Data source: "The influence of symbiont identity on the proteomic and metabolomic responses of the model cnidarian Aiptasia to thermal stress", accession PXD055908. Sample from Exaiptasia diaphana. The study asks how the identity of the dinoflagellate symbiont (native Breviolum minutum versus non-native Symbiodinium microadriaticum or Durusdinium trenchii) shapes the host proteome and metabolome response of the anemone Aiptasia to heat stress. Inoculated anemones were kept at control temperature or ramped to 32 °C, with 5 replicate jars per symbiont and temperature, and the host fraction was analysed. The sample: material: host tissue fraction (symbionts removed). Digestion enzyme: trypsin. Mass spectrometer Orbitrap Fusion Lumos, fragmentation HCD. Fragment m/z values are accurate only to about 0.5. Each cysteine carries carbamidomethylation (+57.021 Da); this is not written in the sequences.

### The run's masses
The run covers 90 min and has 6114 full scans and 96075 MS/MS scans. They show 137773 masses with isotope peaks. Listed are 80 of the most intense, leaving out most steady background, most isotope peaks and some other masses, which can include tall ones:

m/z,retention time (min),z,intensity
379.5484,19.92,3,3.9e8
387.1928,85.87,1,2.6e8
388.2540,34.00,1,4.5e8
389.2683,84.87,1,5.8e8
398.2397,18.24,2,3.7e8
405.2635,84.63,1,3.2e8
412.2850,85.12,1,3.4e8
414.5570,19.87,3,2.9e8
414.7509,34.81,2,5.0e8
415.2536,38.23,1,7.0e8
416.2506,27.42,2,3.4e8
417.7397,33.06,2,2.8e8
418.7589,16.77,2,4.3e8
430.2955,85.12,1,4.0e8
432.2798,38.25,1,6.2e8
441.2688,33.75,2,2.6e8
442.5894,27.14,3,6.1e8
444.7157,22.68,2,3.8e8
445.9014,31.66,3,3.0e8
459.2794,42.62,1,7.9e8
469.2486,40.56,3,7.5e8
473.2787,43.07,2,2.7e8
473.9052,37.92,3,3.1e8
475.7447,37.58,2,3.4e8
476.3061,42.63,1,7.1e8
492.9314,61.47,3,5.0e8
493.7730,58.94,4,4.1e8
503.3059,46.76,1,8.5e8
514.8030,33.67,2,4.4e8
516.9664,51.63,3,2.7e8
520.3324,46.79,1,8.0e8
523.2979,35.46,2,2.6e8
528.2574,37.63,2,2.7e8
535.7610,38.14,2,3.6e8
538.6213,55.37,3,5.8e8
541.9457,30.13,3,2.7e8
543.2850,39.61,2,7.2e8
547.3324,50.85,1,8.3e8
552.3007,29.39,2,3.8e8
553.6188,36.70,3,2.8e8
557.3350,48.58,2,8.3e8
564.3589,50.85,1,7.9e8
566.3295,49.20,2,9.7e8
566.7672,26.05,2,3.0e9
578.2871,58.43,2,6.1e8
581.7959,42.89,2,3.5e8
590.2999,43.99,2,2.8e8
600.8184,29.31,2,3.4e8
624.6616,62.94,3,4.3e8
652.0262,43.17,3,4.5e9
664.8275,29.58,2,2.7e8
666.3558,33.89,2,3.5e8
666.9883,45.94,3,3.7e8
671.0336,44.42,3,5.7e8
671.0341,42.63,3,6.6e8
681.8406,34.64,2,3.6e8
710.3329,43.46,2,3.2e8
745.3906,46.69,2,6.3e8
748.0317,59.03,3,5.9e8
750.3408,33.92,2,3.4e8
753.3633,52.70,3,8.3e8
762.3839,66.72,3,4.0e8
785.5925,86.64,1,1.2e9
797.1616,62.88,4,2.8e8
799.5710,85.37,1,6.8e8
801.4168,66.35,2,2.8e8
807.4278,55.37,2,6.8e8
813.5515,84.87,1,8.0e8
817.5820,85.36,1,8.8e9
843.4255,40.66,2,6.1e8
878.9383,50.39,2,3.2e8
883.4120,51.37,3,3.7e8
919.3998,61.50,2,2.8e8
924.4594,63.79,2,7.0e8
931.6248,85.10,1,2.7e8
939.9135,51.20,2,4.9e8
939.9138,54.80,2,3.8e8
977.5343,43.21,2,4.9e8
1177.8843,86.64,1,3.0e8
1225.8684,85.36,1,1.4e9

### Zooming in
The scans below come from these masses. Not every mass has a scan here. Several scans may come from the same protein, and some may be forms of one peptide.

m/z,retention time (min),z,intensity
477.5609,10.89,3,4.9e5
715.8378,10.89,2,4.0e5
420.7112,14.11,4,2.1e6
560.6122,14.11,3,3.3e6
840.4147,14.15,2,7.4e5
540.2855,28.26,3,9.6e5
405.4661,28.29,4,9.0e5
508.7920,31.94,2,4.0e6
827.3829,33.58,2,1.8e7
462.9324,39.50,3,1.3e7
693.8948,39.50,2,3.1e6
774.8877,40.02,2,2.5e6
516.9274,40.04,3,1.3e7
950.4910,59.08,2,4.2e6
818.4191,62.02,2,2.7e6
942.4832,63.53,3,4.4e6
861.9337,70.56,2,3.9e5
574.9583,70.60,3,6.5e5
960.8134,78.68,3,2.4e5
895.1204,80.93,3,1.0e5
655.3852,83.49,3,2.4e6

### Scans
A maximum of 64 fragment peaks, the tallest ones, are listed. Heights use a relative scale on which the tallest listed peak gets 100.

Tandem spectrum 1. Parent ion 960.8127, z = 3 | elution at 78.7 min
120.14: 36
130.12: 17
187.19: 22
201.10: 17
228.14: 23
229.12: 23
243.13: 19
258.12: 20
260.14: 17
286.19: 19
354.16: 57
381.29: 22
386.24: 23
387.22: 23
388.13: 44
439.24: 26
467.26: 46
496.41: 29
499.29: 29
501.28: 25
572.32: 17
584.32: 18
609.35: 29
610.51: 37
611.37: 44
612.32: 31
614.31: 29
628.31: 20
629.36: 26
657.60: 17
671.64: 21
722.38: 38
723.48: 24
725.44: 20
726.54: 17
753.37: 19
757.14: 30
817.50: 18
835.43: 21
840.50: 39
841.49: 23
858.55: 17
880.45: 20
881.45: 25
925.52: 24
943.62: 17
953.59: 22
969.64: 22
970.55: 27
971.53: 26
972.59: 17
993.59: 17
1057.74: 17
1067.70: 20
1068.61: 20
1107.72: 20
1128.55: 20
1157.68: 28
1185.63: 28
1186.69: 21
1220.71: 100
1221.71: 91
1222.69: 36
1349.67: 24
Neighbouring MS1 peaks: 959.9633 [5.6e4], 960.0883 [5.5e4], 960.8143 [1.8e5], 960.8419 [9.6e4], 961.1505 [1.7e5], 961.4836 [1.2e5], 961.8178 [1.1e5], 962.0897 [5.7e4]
Ion assignments:
| m/z | ion |
|---|---|
| 1220.71 | y(10) |
| 1221.71 | y(10) isotope |
| 388.13 | b(3) |
| 840.50 | b(7)-H2O |
| 722.38 | y(6) |
| 120.14 | F immonium |
| 609.35 | y(5) |
| 496.41 | y(4) |
| 1157.68 | b(10) |
| 629.36 | b(5) |
| 501.28 | b(4) |
| 1349.67 | y(11) |
| 841.49 | b(7)-H2O isotope |
| 381.29 | y(3) |
| 953.59 | b(8)-H2O |
| 835.43 | y(7) |
| 243.13 | b(2)-NH3 |
| 817.50 | y(7)-H2O |
| 130.12 | y(1)-NH3 |
| 858.55 | b(7) |
| 260.14 | b(2) |
| 201.10 | y(2)-NH3 |
Candidates: {"MQQLQQTIGEVQFEPCQLLLDYAK": "very strong"}

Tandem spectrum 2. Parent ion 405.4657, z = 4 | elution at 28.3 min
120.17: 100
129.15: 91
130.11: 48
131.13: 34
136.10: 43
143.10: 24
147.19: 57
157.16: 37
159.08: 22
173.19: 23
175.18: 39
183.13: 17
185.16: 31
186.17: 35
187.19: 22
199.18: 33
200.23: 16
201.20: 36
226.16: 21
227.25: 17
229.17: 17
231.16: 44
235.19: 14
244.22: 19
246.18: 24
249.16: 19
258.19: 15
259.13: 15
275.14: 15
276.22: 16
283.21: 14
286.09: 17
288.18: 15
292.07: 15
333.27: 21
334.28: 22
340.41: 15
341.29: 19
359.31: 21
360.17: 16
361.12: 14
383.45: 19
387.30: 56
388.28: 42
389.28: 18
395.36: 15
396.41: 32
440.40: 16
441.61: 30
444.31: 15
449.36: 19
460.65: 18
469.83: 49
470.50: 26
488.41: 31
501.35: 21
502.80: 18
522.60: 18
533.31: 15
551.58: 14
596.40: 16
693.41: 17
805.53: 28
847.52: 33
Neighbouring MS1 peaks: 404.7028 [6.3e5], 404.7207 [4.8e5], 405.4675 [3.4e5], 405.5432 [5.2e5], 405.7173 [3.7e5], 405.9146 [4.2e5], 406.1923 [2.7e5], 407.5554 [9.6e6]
Ion assignments:
| m/z | ion |
|---|---|
| 120.17 | F immonium |
| 175.18 | y(1) |
| 157.16 | y(1)-H2O |
| 201.20 | b(2) |
| 847.52 | y(7) |
| 488.41 | y(4) or y(8)^2+ |
| 246.18 | y(2) |
| 173.19 | a(2) |
| 359.31 | y(3) |
| 341.29 | y(3)-H2O |
| 244.22 | a(3) |
| 229.17 | y(2)-NH3 |
Candidates: {"LSAEDKKPFDELAR": "very strong"}

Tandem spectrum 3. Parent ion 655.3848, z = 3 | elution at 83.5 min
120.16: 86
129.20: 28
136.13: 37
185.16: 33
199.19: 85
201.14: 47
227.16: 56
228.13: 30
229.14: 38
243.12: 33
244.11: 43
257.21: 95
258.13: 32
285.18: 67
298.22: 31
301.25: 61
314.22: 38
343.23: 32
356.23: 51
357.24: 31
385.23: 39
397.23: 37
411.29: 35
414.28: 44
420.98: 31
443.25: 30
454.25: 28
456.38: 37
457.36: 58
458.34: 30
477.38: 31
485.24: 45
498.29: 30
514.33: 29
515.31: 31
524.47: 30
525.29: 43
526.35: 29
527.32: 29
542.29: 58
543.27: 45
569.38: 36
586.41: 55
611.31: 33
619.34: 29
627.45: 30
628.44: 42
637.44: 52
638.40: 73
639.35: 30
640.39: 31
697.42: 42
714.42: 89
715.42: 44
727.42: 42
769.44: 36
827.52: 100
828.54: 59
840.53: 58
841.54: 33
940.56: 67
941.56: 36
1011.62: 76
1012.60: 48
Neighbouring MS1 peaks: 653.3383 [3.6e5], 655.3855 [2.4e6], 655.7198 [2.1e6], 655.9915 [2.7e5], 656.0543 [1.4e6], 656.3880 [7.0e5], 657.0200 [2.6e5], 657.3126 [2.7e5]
Ion assignments:
| m/z | ion |
|---|---|
| 827.52 | y(8) |
| 714.42 | y(7) |
| 199.19 | a(2) |
| 1011.62 | y(10) |
| 940.56 | y(9) |
| 301.25 | y(3) |
| 828.54 | y(8) isotope |
| 457.36 | y(5) |
| 840.53 | b(9) |
| 586.41 | y(6) |
| 1012.60 | y(10) isotope |
| 715.42 | y(7) isotope |
| 244.11 | y(2) |
| 385.23 | b(4) |
| 456.38 | b(5) |
| 941.56 | y(9) isotope |
| 569.38 | b(6) or b(12)^2+ |
| 769.44 | b(8) |
| 841.54 | b(9) isotope |
| 640.39 | b(7) |
| 298.22 | b(3) |
| 477.38 | b(10)^2+ |
| 129.20 | y(1)-H2O |
Candidates: {"ILASALAEAIALLQEGVGPK": "very strong"}

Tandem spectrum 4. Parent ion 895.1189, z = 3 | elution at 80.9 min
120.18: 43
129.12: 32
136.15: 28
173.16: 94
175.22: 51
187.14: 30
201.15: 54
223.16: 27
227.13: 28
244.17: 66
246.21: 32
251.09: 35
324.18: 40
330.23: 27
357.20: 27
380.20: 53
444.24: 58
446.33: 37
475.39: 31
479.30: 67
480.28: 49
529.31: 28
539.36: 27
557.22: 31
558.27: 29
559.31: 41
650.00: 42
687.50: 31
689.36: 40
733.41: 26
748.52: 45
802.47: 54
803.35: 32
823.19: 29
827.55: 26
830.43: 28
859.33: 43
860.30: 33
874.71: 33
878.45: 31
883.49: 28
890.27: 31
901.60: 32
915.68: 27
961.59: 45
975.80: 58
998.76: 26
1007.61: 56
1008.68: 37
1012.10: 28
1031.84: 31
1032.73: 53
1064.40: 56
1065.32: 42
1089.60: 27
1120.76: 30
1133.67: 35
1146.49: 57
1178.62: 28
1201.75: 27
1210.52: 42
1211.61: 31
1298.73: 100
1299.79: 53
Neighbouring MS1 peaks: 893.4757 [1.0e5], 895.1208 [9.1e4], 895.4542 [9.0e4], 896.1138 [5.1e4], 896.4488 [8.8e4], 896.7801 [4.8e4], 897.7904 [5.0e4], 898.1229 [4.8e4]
Ion assignments: none
Candidates: unknown

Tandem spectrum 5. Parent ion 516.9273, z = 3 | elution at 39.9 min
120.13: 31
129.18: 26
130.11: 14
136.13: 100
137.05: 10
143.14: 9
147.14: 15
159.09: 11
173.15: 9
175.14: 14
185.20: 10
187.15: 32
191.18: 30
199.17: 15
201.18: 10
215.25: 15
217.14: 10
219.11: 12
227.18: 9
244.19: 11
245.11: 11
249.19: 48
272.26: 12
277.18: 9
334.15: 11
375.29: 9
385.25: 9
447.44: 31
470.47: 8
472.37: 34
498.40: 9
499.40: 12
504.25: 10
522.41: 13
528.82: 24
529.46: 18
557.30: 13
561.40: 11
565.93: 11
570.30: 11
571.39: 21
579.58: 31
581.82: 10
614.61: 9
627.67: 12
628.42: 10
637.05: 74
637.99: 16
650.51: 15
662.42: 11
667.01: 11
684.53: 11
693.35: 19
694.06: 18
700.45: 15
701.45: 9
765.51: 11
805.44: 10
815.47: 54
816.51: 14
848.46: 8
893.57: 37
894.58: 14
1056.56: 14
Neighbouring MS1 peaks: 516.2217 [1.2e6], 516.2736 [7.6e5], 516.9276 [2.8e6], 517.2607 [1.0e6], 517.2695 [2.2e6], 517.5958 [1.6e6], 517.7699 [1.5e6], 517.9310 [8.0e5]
Ion assignments:
| m/z | ion |
|---|---|
| 136.13 | Y immonium |
| 637.05 | y(11)^2+ |
| 249.19 | a(2) |
| 893.57 | y(8) |
| 120.13 | F immonium |
| 579.58 | y(10)^2+ |
| 447.44 | y(8)^2+ |
| 528.82 | y(9)^2+ |
| 693.35 | y(12)^2+ |
| 650.51 | y(5) |
| 175.14 | y(1) |
| 1056.56 | y(9) |
| 894.58 | y(8) isotope |
| 522.41 | y(4) |
| 765.51 | y(6) |
| 504.25 | y(4)-H2O |
| 375.29 | y(3) |
| 277.18 | b(2) |
Candidates: {"YLDTYGADKFVTR": "very strong"}

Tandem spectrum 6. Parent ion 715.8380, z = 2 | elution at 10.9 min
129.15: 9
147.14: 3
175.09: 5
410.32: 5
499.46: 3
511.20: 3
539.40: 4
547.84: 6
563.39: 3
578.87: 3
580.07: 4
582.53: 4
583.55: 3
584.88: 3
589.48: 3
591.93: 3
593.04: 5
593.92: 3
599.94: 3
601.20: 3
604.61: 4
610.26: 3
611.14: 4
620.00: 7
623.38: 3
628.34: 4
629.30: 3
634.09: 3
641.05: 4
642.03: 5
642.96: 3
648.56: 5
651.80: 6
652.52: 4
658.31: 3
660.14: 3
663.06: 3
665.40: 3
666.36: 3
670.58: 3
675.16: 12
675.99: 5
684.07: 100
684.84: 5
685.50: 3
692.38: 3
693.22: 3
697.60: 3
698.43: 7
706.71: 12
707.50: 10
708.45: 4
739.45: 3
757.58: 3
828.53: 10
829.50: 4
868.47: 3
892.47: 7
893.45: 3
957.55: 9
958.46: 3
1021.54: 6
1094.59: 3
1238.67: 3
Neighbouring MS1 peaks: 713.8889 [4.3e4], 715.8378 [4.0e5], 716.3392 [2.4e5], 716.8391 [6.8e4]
Ion assignments:
| m/z | ion |
|---|---|
| 675.16 | y(5)-NH3 |
| 706.71 | prec-H2O^2+ |
| 892.47 | y(7) |
| 1021.54 | y(8) |
| 410.32 | b(4) |
| 175.09 | y(1) |
| 675.99 | y(5)-NH3 isotope |
| 539.40 | b(5) |
| 563.39 | y(4) |
| 692.38 | y(5) |
| 610.26 | b(6) |
| 1238.67 | b(11)-H2O |
| 868.47 | b(8) |
| 739.45 | b(7) |
| 893.45 | y(7) isotope |
Candidates: {"KGSHEAEEIQM(+15.99)R": "very strong"}

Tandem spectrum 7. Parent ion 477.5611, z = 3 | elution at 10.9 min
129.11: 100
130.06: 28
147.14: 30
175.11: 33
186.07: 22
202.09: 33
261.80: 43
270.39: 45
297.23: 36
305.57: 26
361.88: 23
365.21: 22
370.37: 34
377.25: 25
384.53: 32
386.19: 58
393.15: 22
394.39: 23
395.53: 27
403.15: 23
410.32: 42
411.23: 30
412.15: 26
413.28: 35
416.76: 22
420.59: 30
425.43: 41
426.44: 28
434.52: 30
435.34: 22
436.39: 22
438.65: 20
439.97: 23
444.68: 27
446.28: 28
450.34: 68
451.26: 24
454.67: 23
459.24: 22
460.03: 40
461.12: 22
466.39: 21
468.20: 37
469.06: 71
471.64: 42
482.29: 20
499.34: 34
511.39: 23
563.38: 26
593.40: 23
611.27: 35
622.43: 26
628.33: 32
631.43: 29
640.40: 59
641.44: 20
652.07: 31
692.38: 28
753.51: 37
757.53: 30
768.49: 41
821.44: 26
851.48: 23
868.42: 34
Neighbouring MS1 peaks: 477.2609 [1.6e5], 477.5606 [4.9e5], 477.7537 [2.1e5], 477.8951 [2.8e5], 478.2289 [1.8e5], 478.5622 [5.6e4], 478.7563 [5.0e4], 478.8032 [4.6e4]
Same neutral mass as scan 6, in a different charge state and at about the same time. Shared peaks include that scan's b(4), b(8), y(1), y(4) and y(5).
Ion assignments:
| m/z | ion |
|---|---|
| 450.34 | y(3) |
| 270.39 | b(5)^2+ |
| 410.32 | b(4) |
| 471.64 | prec-H2O^3+ |
| 868.42 | b(8) |
| 370.37 | b(7)^2+ |
| 175.11 | y(1) |
| 652.07 | y(11)^2+ |
| 692.38 | y(5) |
| 821.44 | y(6) |
| 563.38 | y(4) |
| 305.57 | b(6)^2+ |
| 451.26 | y(3) isotope |
| 511.39 | y(8)^2+ or a(5) |
| 186.07 | b(2) |
| 393.15 | b(4)-NH3 |
| 482.29 | b(9)-H2O^2+ |
Candidates: {"KGSHEAEEIQM(+15.99)R": "very strong"}

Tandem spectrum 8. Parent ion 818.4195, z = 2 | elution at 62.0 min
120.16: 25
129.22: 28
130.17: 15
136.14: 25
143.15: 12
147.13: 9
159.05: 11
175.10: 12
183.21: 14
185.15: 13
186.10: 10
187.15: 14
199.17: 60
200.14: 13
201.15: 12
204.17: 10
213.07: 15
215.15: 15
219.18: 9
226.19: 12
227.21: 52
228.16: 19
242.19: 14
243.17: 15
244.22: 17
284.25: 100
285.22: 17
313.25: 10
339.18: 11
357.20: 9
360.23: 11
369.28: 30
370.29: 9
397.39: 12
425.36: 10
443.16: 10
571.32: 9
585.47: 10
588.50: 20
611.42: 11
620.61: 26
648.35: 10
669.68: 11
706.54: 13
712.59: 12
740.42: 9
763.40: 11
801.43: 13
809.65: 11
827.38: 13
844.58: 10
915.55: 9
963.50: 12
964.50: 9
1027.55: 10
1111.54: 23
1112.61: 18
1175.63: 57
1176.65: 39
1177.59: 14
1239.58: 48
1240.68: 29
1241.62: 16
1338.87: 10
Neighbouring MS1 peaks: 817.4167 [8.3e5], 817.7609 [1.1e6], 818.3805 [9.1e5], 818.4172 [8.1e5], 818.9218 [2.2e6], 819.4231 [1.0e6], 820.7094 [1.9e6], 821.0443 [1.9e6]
Ion assignments:
| m/z | ion |
|---|---|
| 284.25 | b(3) |
| 199.17 | a(2) |
| 227.21 | b(2) |
| 1239.58 | y(11) |
| 369.28 | a(4) |
| 1240.68 | y(11) isotope |
| 129.22 | y(1)-H2O |
| 620.61 | y(11)^2+ |
| 187.15 | y(2)-NH3 |
| 827.38 | y(7) |
| 397.39 | b(4) |
| 712.59 | y(6) |
| 204.17 | y(2) |
| 1027.55 | y(9) |
| 147.13 | y(1) |
Candidates: {"LIGLPDSLDM(+15.99)M(+15.99)LTGK": "very strong"}

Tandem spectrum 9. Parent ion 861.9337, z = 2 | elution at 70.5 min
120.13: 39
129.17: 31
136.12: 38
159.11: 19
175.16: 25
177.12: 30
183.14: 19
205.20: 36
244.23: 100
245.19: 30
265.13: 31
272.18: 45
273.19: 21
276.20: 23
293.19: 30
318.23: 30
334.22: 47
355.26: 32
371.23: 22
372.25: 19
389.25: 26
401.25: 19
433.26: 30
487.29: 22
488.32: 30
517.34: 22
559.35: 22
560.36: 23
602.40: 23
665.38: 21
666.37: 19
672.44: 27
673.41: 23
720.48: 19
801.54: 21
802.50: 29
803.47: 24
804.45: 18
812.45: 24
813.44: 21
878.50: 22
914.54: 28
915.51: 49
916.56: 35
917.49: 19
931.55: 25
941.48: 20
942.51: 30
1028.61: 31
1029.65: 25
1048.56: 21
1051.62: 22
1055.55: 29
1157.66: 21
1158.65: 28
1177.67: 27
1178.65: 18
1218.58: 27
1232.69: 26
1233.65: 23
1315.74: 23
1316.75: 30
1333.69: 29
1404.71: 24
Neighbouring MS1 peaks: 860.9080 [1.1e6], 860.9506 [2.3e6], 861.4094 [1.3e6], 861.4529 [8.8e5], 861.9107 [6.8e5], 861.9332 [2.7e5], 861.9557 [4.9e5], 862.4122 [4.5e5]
Ion assignments:
| m/z | ion |
|---|---|
| 334.22 | b(3) |
| 120.13 | F immonium |
| 129.17 | y(1)-H2O |
| 433.26 | b(4) |
| 1218.58 | b(11)-H2O |
| 1177.67 | y(10) |
| 602.40 | y(5) |
| 878.50 | y(7) |
| 487.29 | y(4) |
| 1048.56 | y(9) |
| 159.11 | a(2) |
| 1178.65 | y(10) isotope |
Candidates: {"ADM(+15.99)VIEAVFEDINIK": "strong"}

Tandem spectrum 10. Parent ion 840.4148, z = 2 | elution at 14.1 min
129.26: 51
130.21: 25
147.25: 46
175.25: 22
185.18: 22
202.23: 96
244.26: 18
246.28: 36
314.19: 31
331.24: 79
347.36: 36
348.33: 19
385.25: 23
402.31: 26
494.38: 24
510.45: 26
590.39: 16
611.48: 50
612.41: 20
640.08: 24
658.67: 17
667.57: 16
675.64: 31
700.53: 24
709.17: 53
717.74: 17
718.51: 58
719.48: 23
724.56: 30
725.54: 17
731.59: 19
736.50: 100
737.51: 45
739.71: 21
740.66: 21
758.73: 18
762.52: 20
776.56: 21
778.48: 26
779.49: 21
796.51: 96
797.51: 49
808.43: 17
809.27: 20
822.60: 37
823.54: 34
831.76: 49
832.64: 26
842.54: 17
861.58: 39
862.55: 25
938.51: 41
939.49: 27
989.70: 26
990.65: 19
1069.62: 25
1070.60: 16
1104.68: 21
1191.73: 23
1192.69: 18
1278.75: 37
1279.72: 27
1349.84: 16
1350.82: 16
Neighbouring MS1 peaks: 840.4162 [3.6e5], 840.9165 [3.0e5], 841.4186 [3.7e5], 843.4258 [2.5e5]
Ion assignments:
| m/z | ion |
|---|---|
| 202.23 | b(2) |
| 331.24 | b(3) |
| 129.26 | y(1)-H2O |
| 611.48 | y(5) |
| 831.76 | prec-H2O^2+ |
| 147.25 | y(1) |
| 938.51 | b(9)-H2O |
| 861.58 | y(7) |
| 1278.75 | y(11) |
| 246.28 | y(2) |
| 347.36 | y(3) |
| 675.64 | y(12)^2+ |
| 314.19 | b(3)-NH3 |
| 724.56 | y(6) |
| 1279.72 | y(11) isotope |
| 402.31 | b(4) |
| 510.45 | y(4) |
| 989.70 | y(8) |
| 862.55 | y(7) isotope |
| 1069.62 | b(10) |
| 640.08 | y(11)^2+ |
| 385.25 | b(4)-NH3 |
| 1191.73 | y(10) |
| 185.18 | b(2)-NH3 |
| 1104.68 | y(9) |
| 612.41 | y(5) isotope |
| 990.65 | y(8) isotope |
| 1192.69 | y(10) isotope |
| 725.54 | y(6) isotope |
| 667.57 | b(12)^2+ |
| 1349.84 | y(12) |
| 1350.82 | y(12) isotope |
| 1070.60 | b(10) isotope |
Candidates: {"SNEASSDKHITYTVK": "very strong"}

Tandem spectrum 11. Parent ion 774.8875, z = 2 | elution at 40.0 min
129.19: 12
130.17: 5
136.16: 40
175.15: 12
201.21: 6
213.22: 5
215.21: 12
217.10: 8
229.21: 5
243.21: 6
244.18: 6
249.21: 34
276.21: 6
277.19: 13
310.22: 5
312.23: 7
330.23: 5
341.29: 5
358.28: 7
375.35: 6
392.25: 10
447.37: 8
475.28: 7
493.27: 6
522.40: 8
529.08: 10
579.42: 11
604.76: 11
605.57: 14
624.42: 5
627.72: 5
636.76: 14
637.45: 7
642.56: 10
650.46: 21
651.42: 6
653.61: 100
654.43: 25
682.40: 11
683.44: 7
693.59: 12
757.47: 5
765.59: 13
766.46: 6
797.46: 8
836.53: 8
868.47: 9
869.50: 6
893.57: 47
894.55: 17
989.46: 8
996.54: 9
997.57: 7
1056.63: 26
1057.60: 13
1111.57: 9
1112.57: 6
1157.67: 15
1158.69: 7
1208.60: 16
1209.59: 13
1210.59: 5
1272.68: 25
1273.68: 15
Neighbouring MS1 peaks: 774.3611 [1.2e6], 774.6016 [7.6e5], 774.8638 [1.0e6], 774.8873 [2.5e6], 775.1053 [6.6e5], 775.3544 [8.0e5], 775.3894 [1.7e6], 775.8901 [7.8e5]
Same neutral mass as scan 5, in a different charge state and at about the same time. Shared peaks include that scan's y(5), y(6), y(8), y(8)^2+, y(9), y(9)^2+, y(10)^2+ and y(12)^2+.
Ion assignments:
| m/z | ion |
|---|---|
| 893.57 | y(8) |
| 249.21 | a(2) |
| 1056.63 | y(9) |
| 1272.68 | y(11) |
| 650.46 | y(5) |
| 894.55 | y(8) isotope |
| 1273.68 | b(11) |
| 1157.67 | y(10) |
| 1057.60 | y(9) isotope |
| 765.59 | y(6) |
| 277.19 | b(2) |
| 693.59 | y(12)^2+ |
| 175.15 | y(1) |
| 579.42 | y(10)^2+ |
| 392.25 | b(3) |
| 529.08 | y(9)^2+ |
| 836.53 | y(7) |
| 447.37 | y(8)^2+ |
| 522.40 | y(4) |
| 1158.69 | y(10) isotope |
| 475.28 | b(4)-H2O |
| 358.28 | y(3)-NH3 |
| 651.42 | y(5) isotope |
| 493.27 | b(4) |
| 276.21 | y(2) |
| 375.35 | y(3) |
Candidates: {"YLDTYGADKFVTR": "very strong"}

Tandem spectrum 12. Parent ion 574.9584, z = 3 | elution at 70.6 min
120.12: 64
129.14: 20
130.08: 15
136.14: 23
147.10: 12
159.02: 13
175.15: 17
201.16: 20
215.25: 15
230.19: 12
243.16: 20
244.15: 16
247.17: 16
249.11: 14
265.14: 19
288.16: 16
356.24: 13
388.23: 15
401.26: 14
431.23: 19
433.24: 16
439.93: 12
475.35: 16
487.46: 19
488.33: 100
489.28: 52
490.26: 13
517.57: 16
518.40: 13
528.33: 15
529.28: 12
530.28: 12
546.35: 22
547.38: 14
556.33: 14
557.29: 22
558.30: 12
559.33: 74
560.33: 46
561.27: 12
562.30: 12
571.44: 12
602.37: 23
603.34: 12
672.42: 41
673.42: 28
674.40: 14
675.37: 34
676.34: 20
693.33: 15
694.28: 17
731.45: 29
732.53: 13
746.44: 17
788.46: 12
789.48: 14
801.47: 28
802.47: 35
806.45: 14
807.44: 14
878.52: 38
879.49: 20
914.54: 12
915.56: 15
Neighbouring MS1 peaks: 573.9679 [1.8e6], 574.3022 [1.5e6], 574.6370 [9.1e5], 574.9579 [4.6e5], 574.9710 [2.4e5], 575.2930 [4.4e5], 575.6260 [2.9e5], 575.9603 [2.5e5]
Same neutral mass as scan 9, at another charge and at about the same time. The peaks in common include that scan's b(4), y(4), y(5) and y(7).
Ion assignments:
| m/z | ion |
|---|---|
| 120.12 | F immonium |
| 878.52 | y(7) |
| 675.37 | b(6) or b(12)^2+ |
| 731.45 | y(6) |
| 602.37 | y(5) |
| 546.35 | b(5) |
| 879.49 | y(7) isotope |
| 129.14 | y(1)-H2O |
| 487.46 | y(4) |
| 746.44 | b(7) |
| 433.24 | b(4) |
| 528.33 | b(5)-H2O |
| 356.24 | y(3)-H2O |
| 439.93 | y(7)^2+ |
| 147.10 | y(1) |
| 603.34 | y(5) isotope |
Candidates: {"ADM(+15.99)VIEAVFEDINIK": "very strong"}

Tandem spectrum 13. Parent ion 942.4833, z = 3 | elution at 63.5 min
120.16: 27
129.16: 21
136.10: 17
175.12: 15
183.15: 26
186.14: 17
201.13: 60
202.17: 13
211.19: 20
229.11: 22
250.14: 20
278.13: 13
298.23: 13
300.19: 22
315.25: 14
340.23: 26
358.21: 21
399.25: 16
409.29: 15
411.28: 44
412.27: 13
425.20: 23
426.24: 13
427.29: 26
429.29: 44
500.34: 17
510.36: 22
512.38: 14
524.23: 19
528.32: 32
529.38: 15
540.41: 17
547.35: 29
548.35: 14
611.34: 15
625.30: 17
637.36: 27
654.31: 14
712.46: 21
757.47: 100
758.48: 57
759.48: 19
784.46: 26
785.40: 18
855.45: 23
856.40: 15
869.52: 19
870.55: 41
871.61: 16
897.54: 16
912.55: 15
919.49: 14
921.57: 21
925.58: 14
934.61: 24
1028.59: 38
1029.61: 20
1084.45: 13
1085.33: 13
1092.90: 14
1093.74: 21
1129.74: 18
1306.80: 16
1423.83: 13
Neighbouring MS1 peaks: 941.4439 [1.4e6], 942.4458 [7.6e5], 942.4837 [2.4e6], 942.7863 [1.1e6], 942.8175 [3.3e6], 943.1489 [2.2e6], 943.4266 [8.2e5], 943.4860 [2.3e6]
Ion assignments:
| m/z | ion |
|---|---|
| 757.47 | y(7) |
| 201.13 | a(2) |
| 758.48 | y(7) isotope |
| 429.29 | b(4) |
| 411.28 | b(4)-H2O |
| 870.55 | y(8) |
| 1028.59 | y(10) |
| 528.32 | b(5) |
| 547.35 | y(5) |
| 120.16 | F immonium |
| 340.23 | b(3)-H2O |
| 510.36 | b(5)-H2O |
| 229.11 | b(2) |
| 129.16 | y(1)-H2O |
| 358.21 | b(3) |
| 1029.61 | y(10) isotope |
| 211.19 | b(2)-H2O |
| 1129.74 | y(11) |
| 500.34 | a(5) |
| 871.61 | y(8) isotope |
| 548.35 | y(5) isotope |
| 412.27 | b(4)-H2O isotope |
Candidates: {"EVEAVIPEHCIFASNTSALPISEIAK": "strong"}

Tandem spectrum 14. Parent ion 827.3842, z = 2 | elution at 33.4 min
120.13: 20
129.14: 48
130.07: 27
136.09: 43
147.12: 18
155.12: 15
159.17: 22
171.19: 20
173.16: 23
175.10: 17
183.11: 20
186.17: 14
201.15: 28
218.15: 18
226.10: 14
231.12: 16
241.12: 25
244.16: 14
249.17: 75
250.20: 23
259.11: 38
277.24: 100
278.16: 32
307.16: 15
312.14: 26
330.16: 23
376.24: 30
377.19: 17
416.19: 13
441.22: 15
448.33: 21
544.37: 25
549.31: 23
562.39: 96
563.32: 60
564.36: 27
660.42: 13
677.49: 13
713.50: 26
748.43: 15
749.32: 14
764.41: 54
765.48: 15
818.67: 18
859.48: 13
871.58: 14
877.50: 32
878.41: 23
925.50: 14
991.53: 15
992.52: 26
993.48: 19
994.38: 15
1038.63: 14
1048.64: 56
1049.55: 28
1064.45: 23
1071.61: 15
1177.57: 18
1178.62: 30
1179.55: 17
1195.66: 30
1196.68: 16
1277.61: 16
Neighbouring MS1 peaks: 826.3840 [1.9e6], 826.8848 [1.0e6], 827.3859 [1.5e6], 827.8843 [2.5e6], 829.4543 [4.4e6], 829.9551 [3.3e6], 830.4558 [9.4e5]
Ion assignments:
| m/z | ion |
|---|---|
| 1048.64 | y(10) |
| 764.41 | y(7) |
| 129.14 | y(1)-H2O |
| 877.50 | y(8) |
| 1178.62 | y(11)-NH3 or a(11) |
| 1195.66 | y(11) |
| 201.15 | b(2) |
| 1049.55 | y(10) isotope |
| 312.14 | b(3)-H2O |
| 330.16 | b(3) |
| 549.31 | y(5) |
| 173.16 | a(2) |
| 448.33 | y(4) |
| 120.13 | F immonium |
| 183.11 | b(2)-H2O |
| 818.67 | prec-H2O^2+ |
| 147.12 | y(1) |
| 218.15 | y(2) |
| 1196.68 | y(11) isotope |
| 991.53 | y(9) |
| 765.48 | y(7) isotope |
| 441.22 | b(4)-H2O |
| 677.49 | y(6) |
| 859.48 | y(8)-H2O |
| 660.42 | y(6)-NH3 |
Candidates: {"EAEEFGNLSQTTEAK": "very strong"}

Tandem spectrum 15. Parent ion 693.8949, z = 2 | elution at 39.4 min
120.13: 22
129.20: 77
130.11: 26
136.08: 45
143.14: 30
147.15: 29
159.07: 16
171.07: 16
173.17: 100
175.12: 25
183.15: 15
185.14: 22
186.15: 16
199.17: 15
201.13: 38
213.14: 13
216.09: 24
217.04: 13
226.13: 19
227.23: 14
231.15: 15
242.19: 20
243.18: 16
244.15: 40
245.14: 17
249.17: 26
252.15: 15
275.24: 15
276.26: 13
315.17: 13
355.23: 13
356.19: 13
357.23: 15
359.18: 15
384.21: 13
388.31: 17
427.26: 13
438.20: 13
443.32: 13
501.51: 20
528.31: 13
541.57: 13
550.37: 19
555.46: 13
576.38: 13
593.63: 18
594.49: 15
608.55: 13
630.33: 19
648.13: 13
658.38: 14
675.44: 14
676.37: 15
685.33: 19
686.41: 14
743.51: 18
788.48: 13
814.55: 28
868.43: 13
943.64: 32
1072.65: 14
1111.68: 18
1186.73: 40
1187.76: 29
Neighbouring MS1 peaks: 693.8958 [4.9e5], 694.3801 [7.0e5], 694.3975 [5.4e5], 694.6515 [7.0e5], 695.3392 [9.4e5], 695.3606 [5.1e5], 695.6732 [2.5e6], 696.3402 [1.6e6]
Ion assignments:
| m/z | ion |
|---|---|
| 173.17 | a(2) |
| 129.20 | y(1)-H2O |
| 1186.73 | y(10) |
| 201.13 | b(2) |
| 943.64 | y(8) |
| 147.15 | y(1) |
| 1187.76 | y(10) isotope |
| 814.55 | y(7) |
| 501.51 | y(4) |
| 630.33 | y(5) |
| 743.51 | y(6) |
| 388.31 | y(3) |
| 183.15 | b(2)-H2O |
| 275.24 | y(2) |
| 1072.65 | y(9) |
| 315.17 | b(3) |
| 427.26 | b(4)-NH3 |
| 868.43 | b(8)-H2O |
Candidates: {"TVNEEALEILKK": "very strong"}

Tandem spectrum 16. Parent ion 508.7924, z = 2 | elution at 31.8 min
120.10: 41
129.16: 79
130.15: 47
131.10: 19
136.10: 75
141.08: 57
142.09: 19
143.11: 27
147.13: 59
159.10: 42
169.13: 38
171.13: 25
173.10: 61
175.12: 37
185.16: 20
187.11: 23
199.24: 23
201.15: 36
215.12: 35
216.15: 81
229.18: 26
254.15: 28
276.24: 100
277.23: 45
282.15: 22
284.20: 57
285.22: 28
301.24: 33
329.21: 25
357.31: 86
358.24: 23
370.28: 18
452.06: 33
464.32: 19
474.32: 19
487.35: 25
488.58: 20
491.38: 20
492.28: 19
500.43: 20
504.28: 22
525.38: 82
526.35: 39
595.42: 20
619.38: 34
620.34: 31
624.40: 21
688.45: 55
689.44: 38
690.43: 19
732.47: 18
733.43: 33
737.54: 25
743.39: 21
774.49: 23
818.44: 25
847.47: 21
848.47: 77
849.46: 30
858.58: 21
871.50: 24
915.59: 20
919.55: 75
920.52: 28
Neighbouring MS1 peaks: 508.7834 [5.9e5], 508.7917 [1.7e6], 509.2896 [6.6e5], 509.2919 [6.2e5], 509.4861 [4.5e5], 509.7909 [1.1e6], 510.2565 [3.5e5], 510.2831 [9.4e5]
Ion assignments:
| m/z | ion |
|---|---|
| 357.31 | y(3) |
| 525.38 | y(5) |
| 216.15 | b(3) |
| 129.16 | y(1)-H2O |
| 136.10 | Y immonium |
| 147.13 | y(1) |
| 141.08 | b(2)-H2O |
| 688.45 | y(6) |
| 159.10 | b(2) |
| 526.35 | y(5) isotope |
| 301.24 | a(4) |
| 329.21 | b(4) |
| 358.24 | y(3) isotope |
| 858.58 | y(8) |
| 915.59 | y(9) |
| 464.32 | a(5) |
| 474.32 | b(5)-H2O |
Candidates: {"TGGLYPAPLK": "strong"}

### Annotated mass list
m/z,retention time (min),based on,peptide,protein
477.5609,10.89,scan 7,KGSHEAEEIQM(+15.99)R,"Trifunctional enzyme subunit alpha, mitochondrial (A0A913Y906)"
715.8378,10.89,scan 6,KGSHEAEEIQM(+15.99)R,"Trifunctional enzyme subunit alpha, mitochondrial (A0A913Y906)"
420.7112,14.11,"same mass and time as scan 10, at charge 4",SNEASSDKHITYTVK,"Trifunctional enzyme subunit alpha, mitochondrial (A0A913Y906)"
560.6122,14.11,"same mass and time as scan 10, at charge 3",SNEASSDKHITYTVK,"Trifunctional enzyme subunit alpha, mitochondrial (A0A913Y906)"
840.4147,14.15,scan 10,SNEASSDKHITYTVK,"Trifunctional enzyme subunit alpha, mitochondrial (A0A913Y906)"
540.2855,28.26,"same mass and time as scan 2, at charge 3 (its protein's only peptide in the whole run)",LSAEDKKPFDELAR,HMG box domain-containing protein (A0A913YSE6) (rests on one peptide)
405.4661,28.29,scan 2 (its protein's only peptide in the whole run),LSAEDKKPFDELAR,HMG box domain-containing protein (A0A913YSE6) (rests on one peptide)
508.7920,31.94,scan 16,TGGLYPAPLK,"Trifunctional enzyme subunit alpha, mitochondrial (A0A913Y906)"
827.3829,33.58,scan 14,EAEEFGNLSQTTEAK,"Trifunctional enzyme subunit alpha, mitochondrial (A0A913Y906)"
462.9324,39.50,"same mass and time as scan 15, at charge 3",TVNEEALEILKK,"Trifunctional enzyme subunit alpha, mitochondrial (A0A913Y906)"
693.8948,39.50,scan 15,TVNEEALEILKK,"Trifunctional enzyme subunit alpha, mitochondrial (A0A913Y906)"
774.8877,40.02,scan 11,YLDTYGADKFVTR,"Trifunctional enzyme subunit alpha, mitochondrial (A0A913Y906)"
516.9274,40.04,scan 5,YLDTYGADKFVTR,"Trifunctional enzyme subunit alpha, mitochondrial (A0A913Y906)"
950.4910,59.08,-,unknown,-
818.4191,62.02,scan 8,LIGLPDSLDM(+15.99)M(+15.99)LTGK,"Trifunctional enzyme subunit alpha, mitochondrial (A0A913Y906)"
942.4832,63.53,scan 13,EVEAVIPEHCIFASNTSALPISEIAK,"Trifunctional enzyme subunit alpha, mitochondrial (A0A913Y906)"
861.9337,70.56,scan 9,ADM(+15.99)VIEAVFEDINIK,"Trifunctional enzyme subunit alpha, mitochondrial (A0A913Y906)"
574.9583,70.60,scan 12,ADM(+15.99)VIEAVFEDINIK,"Trifunctional enzyme subunit alpha, mitochondrial (A0A913Y906)"
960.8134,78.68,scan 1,MQQLQQTIGEVQFEPCQLLLDYAK,"Trifunctional enzyme subunit alpha, mitochondrial (A0A913Y906)"
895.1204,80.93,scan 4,unknown,-
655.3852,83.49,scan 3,ILASALAEAIALLQEGVGPK,"Trifunctional enzyme subunit alpha, mitochondrial (A0A913Y906)"

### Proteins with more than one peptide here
- Scans 1, 3, 5, 6, 7, 8, 9, 10, 11, 12, 13, 14, 15 and 16: 11 peptides of Trifunctional enzyme subunit alpha, mitochondrial (A0A913Y906). These scans cover residues 35-49, 194-208, 300-309, 329-343, 447-461, 467-492, 556-575, 650-661, 667-678 and 722-758 of its 767 residues.